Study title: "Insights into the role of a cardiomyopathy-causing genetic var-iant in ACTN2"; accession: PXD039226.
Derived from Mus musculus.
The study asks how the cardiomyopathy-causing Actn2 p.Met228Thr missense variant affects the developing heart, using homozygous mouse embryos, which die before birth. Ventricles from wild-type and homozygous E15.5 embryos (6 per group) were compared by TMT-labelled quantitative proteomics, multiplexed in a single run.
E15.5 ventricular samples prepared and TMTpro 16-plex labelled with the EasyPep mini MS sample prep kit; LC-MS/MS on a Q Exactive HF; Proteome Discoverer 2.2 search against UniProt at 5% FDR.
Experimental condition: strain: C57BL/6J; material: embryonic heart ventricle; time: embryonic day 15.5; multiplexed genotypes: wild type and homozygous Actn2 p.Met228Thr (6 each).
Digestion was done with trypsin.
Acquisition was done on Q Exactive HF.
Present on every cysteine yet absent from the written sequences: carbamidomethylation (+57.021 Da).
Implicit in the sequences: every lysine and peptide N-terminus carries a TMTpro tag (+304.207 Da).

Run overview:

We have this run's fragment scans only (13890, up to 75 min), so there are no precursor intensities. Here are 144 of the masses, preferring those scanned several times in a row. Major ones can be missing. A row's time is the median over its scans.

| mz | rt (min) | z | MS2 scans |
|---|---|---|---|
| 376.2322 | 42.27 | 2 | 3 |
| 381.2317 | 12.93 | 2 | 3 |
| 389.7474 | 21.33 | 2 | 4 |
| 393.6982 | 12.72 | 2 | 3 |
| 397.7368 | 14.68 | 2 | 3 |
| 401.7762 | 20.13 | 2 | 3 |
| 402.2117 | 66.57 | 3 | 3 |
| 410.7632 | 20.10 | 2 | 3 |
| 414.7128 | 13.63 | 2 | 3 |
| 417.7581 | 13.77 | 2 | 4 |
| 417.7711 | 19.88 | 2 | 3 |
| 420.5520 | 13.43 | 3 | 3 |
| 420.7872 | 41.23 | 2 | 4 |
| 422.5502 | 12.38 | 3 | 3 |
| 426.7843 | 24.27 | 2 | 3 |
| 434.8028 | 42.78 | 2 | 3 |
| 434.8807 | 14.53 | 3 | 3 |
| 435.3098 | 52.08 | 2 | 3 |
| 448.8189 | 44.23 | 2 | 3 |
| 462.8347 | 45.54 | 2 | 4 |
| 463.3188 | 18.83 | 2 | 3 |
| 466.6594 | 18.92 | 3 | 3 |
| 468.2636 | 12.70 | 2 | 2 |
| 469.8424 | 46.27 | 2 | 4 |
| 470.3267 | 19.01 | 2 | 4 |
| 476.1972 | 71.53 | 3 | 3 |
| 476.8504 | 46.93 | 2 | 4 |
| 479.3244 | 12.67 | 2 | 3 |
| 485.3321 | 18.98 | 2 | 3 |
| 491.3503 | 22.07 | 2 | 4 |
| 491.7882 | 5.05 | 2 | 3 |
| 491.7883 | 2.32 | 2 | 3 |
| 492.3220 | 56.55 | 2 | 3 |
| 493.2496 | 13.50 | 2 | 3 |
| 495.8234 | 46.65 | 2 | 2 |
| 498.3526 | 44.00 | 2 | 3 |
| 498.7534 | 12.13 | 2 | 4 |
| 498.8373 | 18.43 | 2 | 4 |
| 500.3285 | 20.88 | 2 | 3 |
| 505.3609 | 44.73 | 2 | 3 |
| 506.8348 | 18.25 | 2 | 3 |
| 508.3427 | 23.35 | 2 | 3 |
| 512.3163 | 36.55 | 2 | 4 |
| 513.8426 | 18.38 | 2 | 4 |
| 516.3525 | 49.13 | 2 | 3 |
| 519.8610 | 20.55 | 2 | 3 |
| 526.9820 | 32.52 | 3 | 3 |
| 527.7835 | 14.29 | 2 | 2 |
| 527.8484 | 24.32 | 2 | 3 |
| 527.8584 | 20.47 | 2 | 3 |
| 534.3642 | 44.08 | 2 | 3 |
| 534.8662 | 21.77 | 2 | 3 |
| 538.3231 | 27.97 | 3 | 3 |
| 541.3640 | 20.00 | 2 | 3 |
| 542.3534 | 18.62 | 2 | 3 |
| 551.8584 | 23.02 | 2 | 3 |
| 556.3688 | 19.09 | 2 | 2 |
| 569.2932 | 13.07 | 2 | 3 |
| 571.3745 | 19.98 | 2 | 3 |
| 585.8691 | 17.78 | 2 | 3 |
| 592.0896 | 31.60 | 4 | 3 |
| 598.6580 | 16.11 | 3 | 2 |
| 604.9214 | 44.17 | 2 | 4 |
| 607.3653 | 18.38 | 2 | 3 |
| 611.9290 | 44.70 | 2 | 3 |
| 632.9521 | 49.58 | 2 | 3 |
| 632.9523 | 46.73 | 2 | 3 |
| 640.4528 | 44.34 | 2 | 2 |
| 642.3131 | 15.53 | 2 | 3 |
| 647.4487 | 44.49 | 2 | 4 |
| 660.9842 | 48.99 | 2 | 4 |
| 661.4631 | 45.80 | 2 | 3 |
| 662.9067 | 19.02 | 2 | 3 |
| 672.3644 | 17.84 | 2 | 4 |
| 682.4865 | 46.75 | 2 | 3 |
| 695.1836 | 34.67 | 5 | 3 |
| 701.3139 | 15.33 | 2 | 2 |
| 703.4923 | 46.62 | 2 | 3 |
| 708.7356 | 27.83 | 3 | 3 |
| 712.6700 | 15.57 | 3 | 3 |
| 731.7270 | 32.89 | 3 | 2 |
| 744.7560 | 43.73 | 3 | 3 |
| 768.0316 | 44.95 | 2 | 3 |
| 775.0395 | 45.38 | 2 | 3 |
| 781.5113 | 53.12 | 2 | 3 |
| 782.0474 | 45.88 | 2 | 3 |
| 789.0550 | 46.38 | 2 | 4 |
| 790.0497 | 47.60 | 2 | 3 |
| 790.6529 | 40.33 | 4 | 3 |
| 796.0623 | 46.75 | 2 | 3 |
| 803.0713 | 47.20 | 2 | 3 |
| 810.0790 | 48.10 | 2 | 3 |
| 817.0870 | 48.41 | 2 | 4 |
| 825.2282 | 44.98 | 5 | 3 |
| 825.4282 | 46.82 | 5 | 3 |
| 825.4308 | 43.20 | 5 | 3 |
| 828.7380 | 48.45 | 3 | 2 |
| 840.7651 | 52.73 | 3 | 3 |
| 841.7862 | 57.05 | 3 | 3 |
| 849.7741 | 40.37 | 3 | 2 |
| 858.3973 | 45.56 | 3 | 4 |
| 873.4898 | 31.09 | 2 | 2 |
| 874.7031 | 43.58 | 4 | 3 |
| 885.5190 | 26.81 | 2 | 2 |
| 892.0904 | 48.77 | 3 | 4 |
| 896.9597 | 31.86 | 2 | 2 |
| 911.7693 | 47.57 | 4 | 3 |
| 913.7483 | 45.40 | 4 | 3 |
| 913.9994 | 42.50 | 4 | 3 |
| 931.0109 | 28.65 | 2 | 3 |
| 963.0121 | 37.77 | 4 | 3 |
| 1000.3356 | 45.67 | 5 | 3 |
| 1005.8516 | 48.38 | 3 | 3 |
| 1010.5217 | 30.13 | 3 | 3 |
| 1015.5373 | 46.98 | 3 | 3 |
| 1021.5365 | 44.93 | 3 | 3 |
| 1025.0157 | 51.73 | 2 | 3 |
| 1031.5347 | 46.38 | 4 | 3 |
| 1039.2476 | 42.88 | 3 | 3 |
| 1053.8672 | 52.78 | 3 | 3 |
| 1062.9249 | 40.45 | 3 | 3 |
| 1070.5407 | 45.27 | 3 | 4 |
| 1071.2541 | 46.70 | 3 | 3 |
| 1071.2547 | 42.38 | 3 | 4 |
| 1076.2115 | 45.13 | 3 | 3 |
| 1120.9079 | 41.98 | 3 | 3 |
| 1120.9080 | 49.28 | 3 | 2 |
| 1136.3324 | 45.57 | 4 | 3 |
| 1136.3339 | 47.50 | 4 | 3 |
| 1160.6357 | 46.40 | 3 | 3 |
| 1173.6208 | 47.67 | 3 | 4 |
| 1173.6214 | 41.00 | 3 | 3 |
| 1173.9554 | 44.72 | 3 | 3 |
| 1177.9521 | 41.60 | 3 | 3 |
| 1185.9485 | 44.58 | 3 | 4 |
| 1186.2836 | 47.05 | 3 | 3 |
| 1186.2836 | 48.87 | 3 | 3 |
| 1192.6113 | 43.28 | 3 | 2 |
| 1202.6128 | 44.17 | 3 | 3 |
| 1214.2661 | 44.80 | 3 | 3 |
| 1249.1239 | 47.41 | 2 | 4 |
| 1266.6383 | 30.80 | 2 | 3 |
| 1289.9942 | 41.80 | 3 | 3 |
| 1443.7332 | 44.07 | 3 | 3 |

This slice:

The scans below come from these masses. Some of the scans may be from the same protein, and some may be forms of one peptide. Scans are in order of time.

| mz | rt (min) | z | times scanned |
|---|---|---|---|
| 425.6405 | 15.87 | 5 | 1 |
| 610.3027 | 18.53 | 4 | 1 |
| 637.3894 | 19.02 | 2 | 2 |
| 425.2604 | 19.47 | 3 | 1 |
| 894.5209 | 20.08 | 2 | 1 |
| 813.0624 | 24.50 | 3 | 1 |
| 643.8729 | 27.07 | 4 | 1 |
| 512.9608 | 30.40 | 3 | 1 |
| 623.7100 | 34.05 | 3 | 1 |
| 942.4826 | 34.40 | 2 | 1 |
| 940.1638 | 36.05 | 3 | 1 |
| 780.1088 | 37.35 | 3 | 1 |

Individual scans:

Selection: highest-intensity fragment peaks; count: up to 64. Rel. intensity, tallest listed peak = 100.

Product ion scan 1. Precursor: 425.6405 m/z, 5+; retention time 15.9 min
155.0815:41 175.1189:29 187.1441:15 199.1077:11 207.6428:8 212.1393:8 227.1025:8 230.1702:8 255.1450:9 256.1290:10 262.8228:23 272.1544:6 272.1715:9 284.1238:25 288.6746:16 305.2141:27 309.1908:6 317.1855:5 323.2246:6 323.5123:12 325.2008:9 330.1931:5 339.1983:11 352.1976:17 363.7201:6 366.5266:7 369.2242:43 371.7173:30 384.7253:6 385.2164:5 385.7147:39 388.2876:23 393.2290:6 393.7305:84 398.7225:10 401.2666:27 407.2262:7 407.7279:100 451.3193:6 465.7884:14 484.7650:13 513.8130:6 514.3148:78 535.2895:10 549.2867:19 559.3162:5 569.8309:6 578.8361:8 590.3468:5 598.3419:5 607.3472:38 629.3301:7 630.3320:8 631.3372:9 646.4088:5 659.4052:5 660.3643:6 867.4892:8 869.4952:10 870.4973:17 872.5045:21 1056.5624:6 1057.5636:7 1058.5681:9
Proposed peptide: RDTHPGEPEKPPR
Confidence in the match: 99%
Interpreted peaks:
y1 +R 175.1189
y2 +P 272.1715
y3 +P 369.2242
y4 2+ +K 401.2666
y5 2+ +E 465.7884
y6 2+ +P 514.3148
y7 2+ +E 578.8361
y8 2+ +G 607.3472
b2 2+ +RD 288.6746
b3 2+ +T 339.1983
b4 2+ +H 407.7279
b4 3+ 272.1544
b6 2+ +PG 484.7650
b6 3+ 323.5123
b7 2+ +E 549.2867
b7 3+ 366.5266
y2-NH3 255.1450
y3-NH3 352.1976
y7-H2O 2+ 569.8309
y8-H2O 2+ 598.3419
b2-NH3 559.3162
b3-NH3 660.3643
b3-H2O 2+ 330.1931
b4-H2O 2+ 398.7225
internal PG 155.0815
internal EP-CO 199.1077
internal EP 227.1025
internal PGE 284.1238
internal PEK 659.4052
intact tag 305.2141

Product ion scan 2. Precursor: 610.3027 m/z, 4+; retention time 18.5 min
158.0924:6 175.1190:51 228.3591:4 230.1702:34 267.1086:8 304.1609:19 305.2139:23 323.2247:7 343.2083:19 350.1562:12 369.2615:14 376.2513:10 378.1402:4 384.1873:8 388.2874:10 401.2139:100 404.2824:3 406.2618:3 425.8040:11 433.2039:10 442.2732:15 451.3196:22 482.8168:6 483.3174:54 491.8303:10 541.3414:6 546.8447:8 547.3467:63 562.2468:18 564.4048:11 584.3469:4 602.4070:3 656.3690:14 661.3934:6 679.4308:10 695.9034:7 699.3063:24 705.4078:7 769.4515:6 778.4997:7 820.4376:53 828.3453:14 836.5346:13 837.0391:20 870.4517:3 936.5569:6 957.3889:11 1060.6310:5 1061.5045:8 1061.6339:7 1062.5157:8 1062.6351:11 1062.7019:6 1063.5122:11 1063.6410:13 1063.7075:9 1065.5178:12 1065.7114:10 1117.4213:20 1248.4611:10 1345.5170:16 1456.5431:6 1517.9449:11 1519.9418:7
Proposed peptide: KLDQPMCEEHEEER
Confidence in the match: 99%
Interpreted peaks:
y1 +R 175.1190
y2 +E 304.1609
y3 +E 433.2039
y4 +E 562.2468
y5 +H 699.3063
y5 2+ 350.1562
y6 +E 828.3453
y7 +E 957.3889
y8 +C 1117.4213
y9 +M 1248.4611
y10 +P 1345.5170
b1 2+ +K 369.2615
b2 2+ +L 425.8040
b3 2+ +D 483.3174
b4 2+ +Q 547.3467
b6 2+ +PM 661.3934
b9 2+ +CEE 870.4517
y1-NH3 158.0924
y11-NH3 1456.5431
intact tag 305.2139

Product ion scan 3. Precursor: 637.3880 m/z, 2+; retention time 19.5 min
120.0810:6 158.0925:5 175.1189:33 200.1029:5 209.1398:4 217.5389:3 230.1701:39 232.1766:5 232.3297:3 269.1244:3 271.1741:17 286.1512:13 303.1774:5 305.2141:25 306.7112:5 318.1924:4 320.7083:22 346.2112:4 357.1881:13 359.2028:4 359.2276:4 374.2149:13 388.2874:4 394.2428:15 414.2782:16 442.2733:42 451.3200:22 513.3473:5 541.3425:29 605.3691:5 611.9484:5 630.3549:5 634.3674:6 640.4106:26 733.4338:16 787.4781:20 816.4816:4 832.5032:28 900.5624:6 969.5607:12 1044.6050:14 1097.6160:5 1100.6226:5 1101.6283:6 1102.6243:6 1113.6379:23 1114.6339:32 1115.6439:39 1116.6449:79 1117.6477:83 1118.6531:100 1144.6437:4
Proposed peptide: HVVFIAQR
Confidence in the match: 99%
Interpreted peaks:
y1 +R 175.1189
y2 +Q 303.1774
y3 +A 374.2149
y5 +FI 634.3674
y6 +V 733.4338
y7 +V 832.5032
b1 +H 442.2733
b2 +V 541.3425
b3 +V 640.4106
b4 +F 787.4781
b4 2+ 394.2428
b5 +I 900.5624
y1-NH3 158.0925
y2-NH3 286.1512
y3-NH3 357.1881
a1 414.2782
a2 513.3473
internal VVF 346.2112
imm(F) 120.0810
intact tag 305.2141

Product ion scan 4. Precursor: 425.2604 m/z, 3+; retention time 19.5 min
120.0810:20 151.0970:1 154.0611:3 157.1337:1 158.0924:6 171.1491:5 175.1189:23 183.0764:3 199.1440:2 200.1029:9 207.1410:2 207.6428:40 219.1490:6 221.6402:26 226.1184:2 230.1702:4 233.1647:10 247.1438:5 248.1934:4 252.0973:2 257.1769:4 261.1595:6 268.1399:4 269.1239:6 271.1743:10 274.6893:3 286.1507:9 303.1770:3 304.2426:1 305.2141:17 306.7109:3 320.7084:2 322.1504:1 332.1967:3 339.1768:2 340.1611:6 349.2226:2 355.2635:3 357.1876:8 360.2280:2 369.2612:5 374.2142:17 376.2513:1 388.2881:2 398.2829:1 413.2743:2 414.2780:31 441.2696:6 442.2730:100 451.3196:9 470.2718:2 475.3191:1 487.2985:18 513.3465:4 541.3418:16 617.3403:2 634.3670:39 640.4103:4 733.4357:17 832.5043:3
Same neutral mass as scan 3, at another charge and at about the same time. Recurring here: scan 3's b2, b3, y1, y2, y3, y5, y6 and y7.
Proposed peptide: HVVFIAQR
Confidence in the match: 99%
Interpreted peaks:
y1 +R 175.1189
y2 +Q 303.1770
y3 +A 374.2142
y4 +I 487.2985
y5 +F 634.3670
y6 +V 733.4357
y7 +V 832.5043
b1 +H 442.2730
b1 2+ 221.6402
b2 +V 541.3418
b2 2+ 271.1743
b3 +V 640.4103
b3 2+ 320.7084
y1-NH3 158.0924
y2-NH3 286.1507
y3-NH3 357.1876
y4-NH3 470.2718
y5-NH3 617.3403
a1 414.2780
a2 513.3465
internal VV-CO 171.1491
internal VV 199.1440
internal AQ 200.1029
internal VF-CO 219.1490
internal FI-CO 233.1647
internal VF 247.1438
internal FI 261.1595
internal FIA 332.1967
internal VFI 360.2280
imm(F) 120.0810
intact tag 305.2141

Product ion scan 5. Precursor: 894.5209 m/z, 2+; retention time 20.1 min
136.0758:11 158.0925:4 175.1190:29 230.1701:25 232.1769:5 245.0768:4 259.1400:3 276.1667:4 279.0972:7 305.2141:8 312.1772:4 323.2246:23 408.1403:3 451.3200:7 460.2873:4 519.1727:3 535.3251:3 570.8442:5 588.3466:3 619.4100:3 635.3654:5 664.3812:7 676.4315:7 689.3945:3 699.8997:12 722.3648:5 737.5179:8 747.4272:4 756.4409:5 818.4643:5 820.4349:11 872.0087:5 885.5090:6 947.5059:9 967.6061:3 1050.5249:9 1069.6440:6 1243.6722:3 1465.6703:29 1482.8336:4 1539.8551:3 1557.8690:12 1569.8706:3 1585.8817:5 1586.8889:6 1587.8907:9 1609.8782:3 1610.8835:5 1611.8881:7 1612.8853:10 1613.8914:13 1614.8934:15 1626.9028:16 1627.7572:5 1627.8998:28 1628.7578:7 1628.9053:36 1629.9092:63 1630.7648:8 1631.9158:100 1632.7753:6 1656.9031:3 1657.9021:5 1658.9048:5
Proposed peptide: KTEMTQAITR via the M+1 peak
Confidence in the match: 99%
Interpreted peaks:
y1 +R 175.1190
y2 +T 276.1667
y4 +AI 460.2873
y5 +Q 588.3466
y6 +T 689.3945
y7 +M 820.4349
y9 +TE 1050.5249
b1 +K 737.5179
b3 +TE 967.6061
b6 2+ +MTQ 664.3812
b7 2+ +A 699.8997
b8 2+ +I 756.4409
y1-NH3 158.0925
y2-NH3 259.1400
p-NH3 2+ 885.5090
intact tag 305.2141

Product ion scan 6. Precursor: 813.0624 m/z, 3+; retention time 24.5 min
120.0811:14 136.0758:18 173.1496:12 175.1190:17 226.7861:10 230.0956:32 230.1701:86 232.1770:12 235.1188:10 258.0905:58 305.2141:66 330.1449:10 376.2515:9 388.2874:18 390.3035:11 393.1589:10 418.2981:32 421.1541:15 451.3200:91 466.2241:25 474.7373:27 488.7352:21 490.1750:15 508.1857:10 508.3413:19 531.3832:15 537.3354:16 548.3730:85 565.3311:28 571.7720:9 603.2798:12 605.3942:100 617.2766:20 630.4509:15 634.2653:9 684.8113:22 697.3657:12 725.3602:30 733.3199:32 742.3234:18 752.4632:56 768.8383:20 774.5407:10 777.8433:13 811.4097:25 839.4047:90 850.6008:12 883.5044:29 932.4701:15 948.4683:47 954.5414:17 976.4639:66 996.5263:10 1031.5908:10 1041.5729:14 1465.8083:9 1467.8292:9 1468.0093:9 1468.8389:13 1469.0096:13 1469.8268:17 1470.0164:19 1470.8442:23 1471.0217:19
Proposed peptide: PYCNHPCYSAMFGPK
Confidence in the match: 99%
Interpreted peaks:
y1 +K 451.3200
y2 +P 548.3730
y3 +G 605.3942
y4 +F 752.4632
y5 +M 883.5044
y6 +A 954.5414
y7 +S 1041.5729
b2 +PY 565.3311
b3 +C 725.3602
b4 +N 839.4047
b5 +H 976.4639
b5 2+ 488.7352
b7 2+ +PC 617.2766
b9 2+ +YS 742.3234
b10 2+ +A 777.8433
b9-H2O 2+ 733.3199
b10-H2O 2+ 768.8383
a2 537.3354
a3 697.3657
a4 811.4097
a5 948.4683
internal PC-CO 230.0956
internal HP 235.1188
internal PC 258.0905
internal PCY 421.1541
internal PCYS 508.1857
imm(F) 120.0811
imm(Y) 136.0758
intact tag 305.2141

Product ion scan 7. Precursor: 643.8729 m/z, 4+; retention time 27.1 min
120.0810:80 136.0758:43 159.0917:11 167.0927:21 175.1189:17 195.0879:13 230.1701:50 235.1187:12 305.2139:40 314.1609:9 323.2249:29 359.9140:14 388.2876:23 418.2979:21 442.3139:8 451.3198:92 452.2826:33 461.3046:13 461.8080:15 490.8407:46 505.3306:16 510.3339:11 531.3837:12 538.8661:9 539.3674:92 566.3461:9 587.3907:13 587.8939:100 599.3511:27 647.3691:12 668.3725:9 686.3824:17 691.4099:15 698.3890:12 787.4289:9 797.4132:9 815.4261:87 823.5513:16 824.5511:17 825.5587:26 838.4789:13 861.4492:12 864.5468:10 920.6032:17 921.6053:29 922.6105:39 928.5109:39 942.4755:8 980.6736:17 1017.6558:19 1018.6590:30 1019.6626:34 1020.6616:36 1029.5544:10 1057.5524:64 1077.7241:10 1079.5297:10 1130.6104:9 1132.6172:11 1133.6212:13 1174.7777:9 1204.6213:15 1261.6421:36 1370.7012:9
Proposed peptide: FFSELEFGHPPPKK
Confidence in the match: 99%
Interpreted peaks:
y1 +K 451.3198
y2 2+ +K 442.3139
y3 +P 980.6736
y3 2+ 490.8407
y4 +P 1077.7241
y4 2+ 539.3674
y4 3+ 359.9140
y5 +P 1174.7777
y5 2+ 587.8939
b1 +F 452.2826
b2 +F 599.3511
b3 +S 686.3824
b4 +E 815.4261
b5 +L 928.5109
b6 +E 1057.5524
b7 +F 1204.6213
b8 +G 1261.6421
b3-H2O 668.3725
b4-H2O 797.4132
a4 787.4289
a6 1029.5544
internal GH-CO 167.0927
internal GH 195.0879
internal HP 235.1187
imm(F) 120.0810
intact tag 305.2139

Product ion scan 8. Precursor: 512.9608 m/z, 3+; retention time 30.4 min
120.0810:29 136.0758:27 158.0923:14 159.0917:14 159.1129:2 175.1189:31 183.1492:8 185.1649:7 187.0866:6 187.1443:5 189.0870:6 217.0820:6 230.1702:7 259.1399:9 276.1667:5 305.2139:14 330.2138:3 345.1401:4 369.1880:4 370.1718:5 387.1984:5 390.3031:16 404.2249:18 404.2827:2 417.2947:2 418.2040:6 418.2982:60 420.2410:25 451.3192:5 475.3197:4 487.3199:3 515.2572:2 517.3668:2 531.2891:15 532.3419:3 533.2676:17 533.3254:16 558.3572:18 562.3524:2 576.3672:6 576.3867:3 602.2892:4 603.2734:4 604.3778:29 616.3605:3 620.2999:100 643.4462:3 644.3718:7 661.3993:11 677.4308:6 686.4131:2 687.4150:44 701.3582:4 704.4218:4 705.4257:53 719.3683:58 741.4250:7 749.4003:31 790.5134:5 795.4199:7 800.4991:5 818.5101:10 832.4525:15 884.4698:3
Proposed peptide: LWTLVSEQTR
Confidence in the match: 99%
Interpreted peaks:
y1 +R 175.1189
y2 +T 276.1667
y3 +Q 404.2249
y4 +E 533.2676
y5 +S 620.2999
y6 +V 719.3683
y7 +L 832.4525
b1 +L 418.2982
b2 +W 604.3778
b3 +T 705.4257
b4 +L 818.5101
y1-NH3 158.0923
y2-NH3 259.1399
y3-NH3 387.1984
y4-H2O 515.2572
y5-H2O 602.2892
y5-NH3 603.2734
y6-H2O 701.3582
b3-H2O 687.4150
b4-H2O 800.4991
a1 390.3031
a2 576.3867
a3 677.4308
a4 790.5134
internal SE-CO 189.0870
internal SE 217.0820
internal SEQ 345.1401
imm(W) 159.0917
intact tag 305.2139

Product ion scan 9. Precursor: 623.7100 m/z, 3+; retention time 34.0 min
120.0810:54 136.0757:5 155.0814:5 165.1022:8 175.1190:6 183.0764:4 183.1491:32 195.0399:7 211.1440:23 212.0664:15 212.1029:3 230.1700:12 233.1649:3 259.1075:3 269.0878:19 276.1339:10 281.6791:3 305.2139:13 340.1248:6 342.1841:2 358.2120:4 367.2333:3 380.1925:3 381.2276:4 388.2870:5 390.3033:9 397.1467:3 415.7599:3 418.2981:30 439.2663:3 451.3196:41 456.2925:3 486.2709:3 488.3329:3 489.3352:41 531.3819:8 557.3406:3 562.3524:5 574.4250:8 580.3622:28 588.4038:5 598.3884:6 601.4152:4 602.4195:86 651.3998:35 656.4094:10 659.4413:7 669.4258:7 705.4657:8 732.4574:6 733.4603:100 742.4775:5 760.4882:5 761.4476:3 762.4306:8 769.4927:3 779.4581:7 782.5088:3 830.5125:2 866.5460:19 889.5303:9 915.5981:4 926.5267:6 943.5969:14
Proposed peptide: IALMPLFQAEK
Confidence in the match: 99%
Interpreted peaks:
y1 +K 451.3196
y2 +E 580.3622
y3 +A 651.3998
y4 +Q 779.4581
y5 +F 926.5267
b1 +I 418.2981
b2 +A 489.3352
b3 +L 602.4195
b4 +M 733.4603
b5 +P 830.5125
b6 +L 943.5969
y2-H2O 562.3524
y2-H2O 2+ 281.6791
y4-H2O 761.4476
y4-NH3 762.4306
y4-H2O 2+ 381.2276
a1 390.3033
a3 574.4250
a4 705.4657
a6 915.5981
internal PL-CO 183.1491
internal PL 211.1440
internal FQ 276.1339
internal LMP 342.1841
internal PLF 358.2120
internal PLFQ 486.2709
imm(F) 120.0810
intact tag 305.2139

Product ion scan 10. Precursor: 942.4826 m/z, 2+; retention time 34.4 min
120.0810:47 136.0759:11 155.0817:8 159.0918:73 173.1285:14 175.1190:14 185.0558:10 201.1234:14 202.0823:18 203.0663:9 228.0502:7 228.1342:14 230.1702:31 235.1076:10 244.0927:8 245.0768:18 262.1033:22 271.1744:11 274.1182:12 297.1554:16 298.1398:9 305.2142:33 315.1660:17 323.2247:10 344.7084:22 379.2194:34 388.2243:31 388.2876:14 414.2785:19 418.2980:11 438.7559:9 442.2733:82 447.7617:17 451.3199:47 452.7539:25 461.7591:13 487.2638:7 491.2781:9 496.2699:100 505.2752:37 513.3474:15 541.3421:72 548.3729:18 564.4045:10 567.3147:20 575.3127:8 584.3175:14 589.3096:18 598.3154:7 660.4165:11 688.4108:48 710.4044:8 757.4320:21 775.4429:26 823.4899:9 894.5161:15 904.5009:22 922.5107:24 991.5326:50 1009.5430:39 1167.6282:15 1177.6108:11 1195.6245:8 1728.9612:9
Proposed peptide: HVFSFSWLNSLNE
Confidence in the match: 99%
Interpreted peaks:
y2 +NE 262.1033
b1 +H 442.2733
b2 +V 541.3421
b3 +F 688.4108
b4 +S 775.4429
b5 +F 922.5107
b6 +S 1009.5430
b6 2+ 505.2752
b7 +W 1195.6245
b7 2+ 598.3154
y2-H2O 244.0927
y2-NH3 245.0768
b4-H2O 757.4320
b5-H2O 904.5009
b6-H2O 991.5326
b6-H2O 2+ 496.2699
b7-H2O 1177.6108
b7-H2O 2+ 589.3096
a1 414.2785
a2 513.3474
a3 660.4165
a5 894.5161
a7 1167.6282
internal SL-CO 173.1285
internal SL 201.1234
internal NS 202.0823
internal LN 228.1342
internal FS 235.1076
internal SW 274.1182
internal LNS-H2O 297.1554
internal LNS 315.1660
imm(F) 120.0810
imm(W) 159.0918
intact tag 305.2142

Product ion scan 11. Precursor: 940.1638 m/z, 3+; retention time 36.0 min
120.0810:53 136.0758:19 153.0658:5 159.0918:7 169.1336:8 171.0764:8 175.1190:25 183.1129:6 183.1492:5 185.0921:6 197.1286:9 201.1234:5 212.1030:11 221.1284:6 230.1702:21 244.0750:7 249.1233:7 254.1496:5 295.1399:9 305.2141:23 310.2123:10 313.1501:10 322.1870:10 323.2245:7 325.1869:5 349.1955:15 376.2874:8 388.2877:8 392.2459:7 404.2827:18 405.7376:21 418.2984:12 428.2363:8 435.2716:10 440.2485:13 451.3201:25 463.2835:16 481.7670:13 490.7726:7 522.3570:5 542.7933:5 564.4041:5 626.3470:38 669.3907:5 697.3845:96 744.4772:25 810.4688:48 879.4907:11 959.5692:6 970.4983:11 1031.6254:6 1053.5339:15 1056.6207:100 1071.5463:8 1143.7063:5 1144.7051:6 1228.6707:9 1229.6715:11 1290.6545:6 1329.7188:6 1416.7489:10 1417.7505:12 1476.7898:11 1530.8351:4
Proposed peptide: SAYALCTFALSTGDPSQPVLLFR
Confidence in the match: 99%
Interpreted peaks:
y1 +R 175.1190
y2 +F 322.1870
y3 +L 435.2716
y6 +PVL 744.4772
y8 +SQ 959.5692
y9 +P 1056.6207
y11 +GD 1228.6707
y12 +T 1329.7188
y13 +S 1416.7489
b1 +S 392.2459
b2 +A 463.2835
b3 +Y 626.3470
b4 +A 697.3845
b5 +L 810.4688
b6 +C 970.4983
b7 +T 1071.5463
b7-H2O 1053.5339
a4 669.3907
internal PV-CO 169.1336
internal LS-H2O 183.1129
internal PS 185.0921
internal PV 197.1286
internal LS 201.1234
internal TF-CO 221.1284
internal TF 249.1233
internal PSQ-H2O 295.1399
internal PVL 310.2123
internal PSQ 313.1501
internal QPV 325.1869
imm(F) 120.0810
imm(Y) 136.0758
intact tag 305.2141
y11 13C 1229.6715
y13 13C 1417.7505

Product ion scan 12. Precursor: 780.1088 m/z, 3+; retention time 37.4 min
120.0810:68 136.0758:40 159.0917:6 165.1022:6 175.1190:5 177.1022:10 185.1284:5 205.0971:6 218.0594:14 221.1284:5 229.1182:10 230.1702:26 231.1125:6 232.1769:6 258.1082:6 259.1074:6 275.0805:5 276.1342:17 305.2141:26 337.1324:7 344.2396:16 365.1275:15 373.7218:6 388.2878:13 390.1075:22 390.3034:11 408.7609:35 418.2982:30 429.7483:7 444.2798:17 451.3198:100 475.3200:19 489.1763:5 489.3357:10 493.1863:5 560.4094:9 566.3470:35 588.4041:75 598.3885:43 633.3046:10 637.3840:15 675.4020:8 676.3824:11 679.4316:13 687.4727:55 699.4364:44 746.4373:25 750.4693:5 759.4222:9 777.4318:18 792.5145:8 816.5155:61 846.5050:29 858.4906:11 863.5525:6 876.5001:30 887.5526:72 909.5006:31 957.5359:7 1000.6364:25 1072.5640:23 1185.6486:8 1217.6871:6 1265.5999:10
Proposed peptide: IGLVEALCGFQFTFK
Confidence in the match: 99%
Interpreted peaks:
y1 +K 451.3198
y2 +F 598.3885
y3 +T 699.4364
y4 +F 846.5050
b1 +I 418.2982
b2 +G 475.3200
b3 +L 588.4041
b4 +V 687.4727
b5 +E 816.5155
b6 +A 887.5526
b7 +L 1000.6364
b9 +CG 1217.6871
y5-NH3 957.5359
a1 390.3034
a3 560.4094
internal GF-CO 177.1022
internal AL 185.1284
internal GF 205.0971
internal CG 218.0594
internal VE 229.1182
internal FQ 276.1342
internal CGF 365.1275
internal CGFQ 493.1863
imm(F) 120.0810
intact tag 305.2141

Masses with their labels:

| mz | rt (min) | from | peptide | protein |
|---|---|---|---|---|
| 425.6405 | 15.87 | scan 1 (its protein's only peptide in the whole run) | RDTHPGEPEKPPR | Myef2 (rests on one peptide) |
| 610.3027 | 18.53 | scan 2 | KLDQPMCEEHEEER | Trim55 |
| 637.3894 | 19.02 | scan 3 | HVVFIAQR | Rps7 |
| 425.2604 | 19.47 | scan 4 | HVVFIAQR | Rps7 |
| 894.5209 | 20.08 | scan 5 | KTEMTQAITR via the M+1 peak | Trim55 |
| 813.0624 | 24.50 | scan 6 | PYCNHPCYSAMFGPK | Crip1 |
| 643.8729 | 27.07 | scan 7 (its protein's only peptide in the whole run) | FFSELEFGHPPPKK | Sorbs2 (or a close relative) (rests on one peptide) |
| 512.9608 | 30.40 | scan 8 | LWTLVSEQTR | Rpl27a |
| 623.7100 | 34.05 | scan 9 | IALMPLFQAEK | Ndufa13 |
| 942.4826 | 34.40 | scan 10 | HVFSFSWLNSLNE | Trim55 |
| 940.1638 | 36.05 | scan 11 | SAYALCTFALSTGDPSQPVLLFR | Itpa |
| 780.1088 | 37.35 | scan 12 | IGLVEALCGFQFTFK | Dnaja2 |

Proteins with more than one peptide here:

- Scans 2, 5 and 10: 3 peptides of Tripartite motif-containing 55 (Trim55, G3X8Y1). These scans cover residues 118-131, 226-235 and 533-545 of its 545 residues.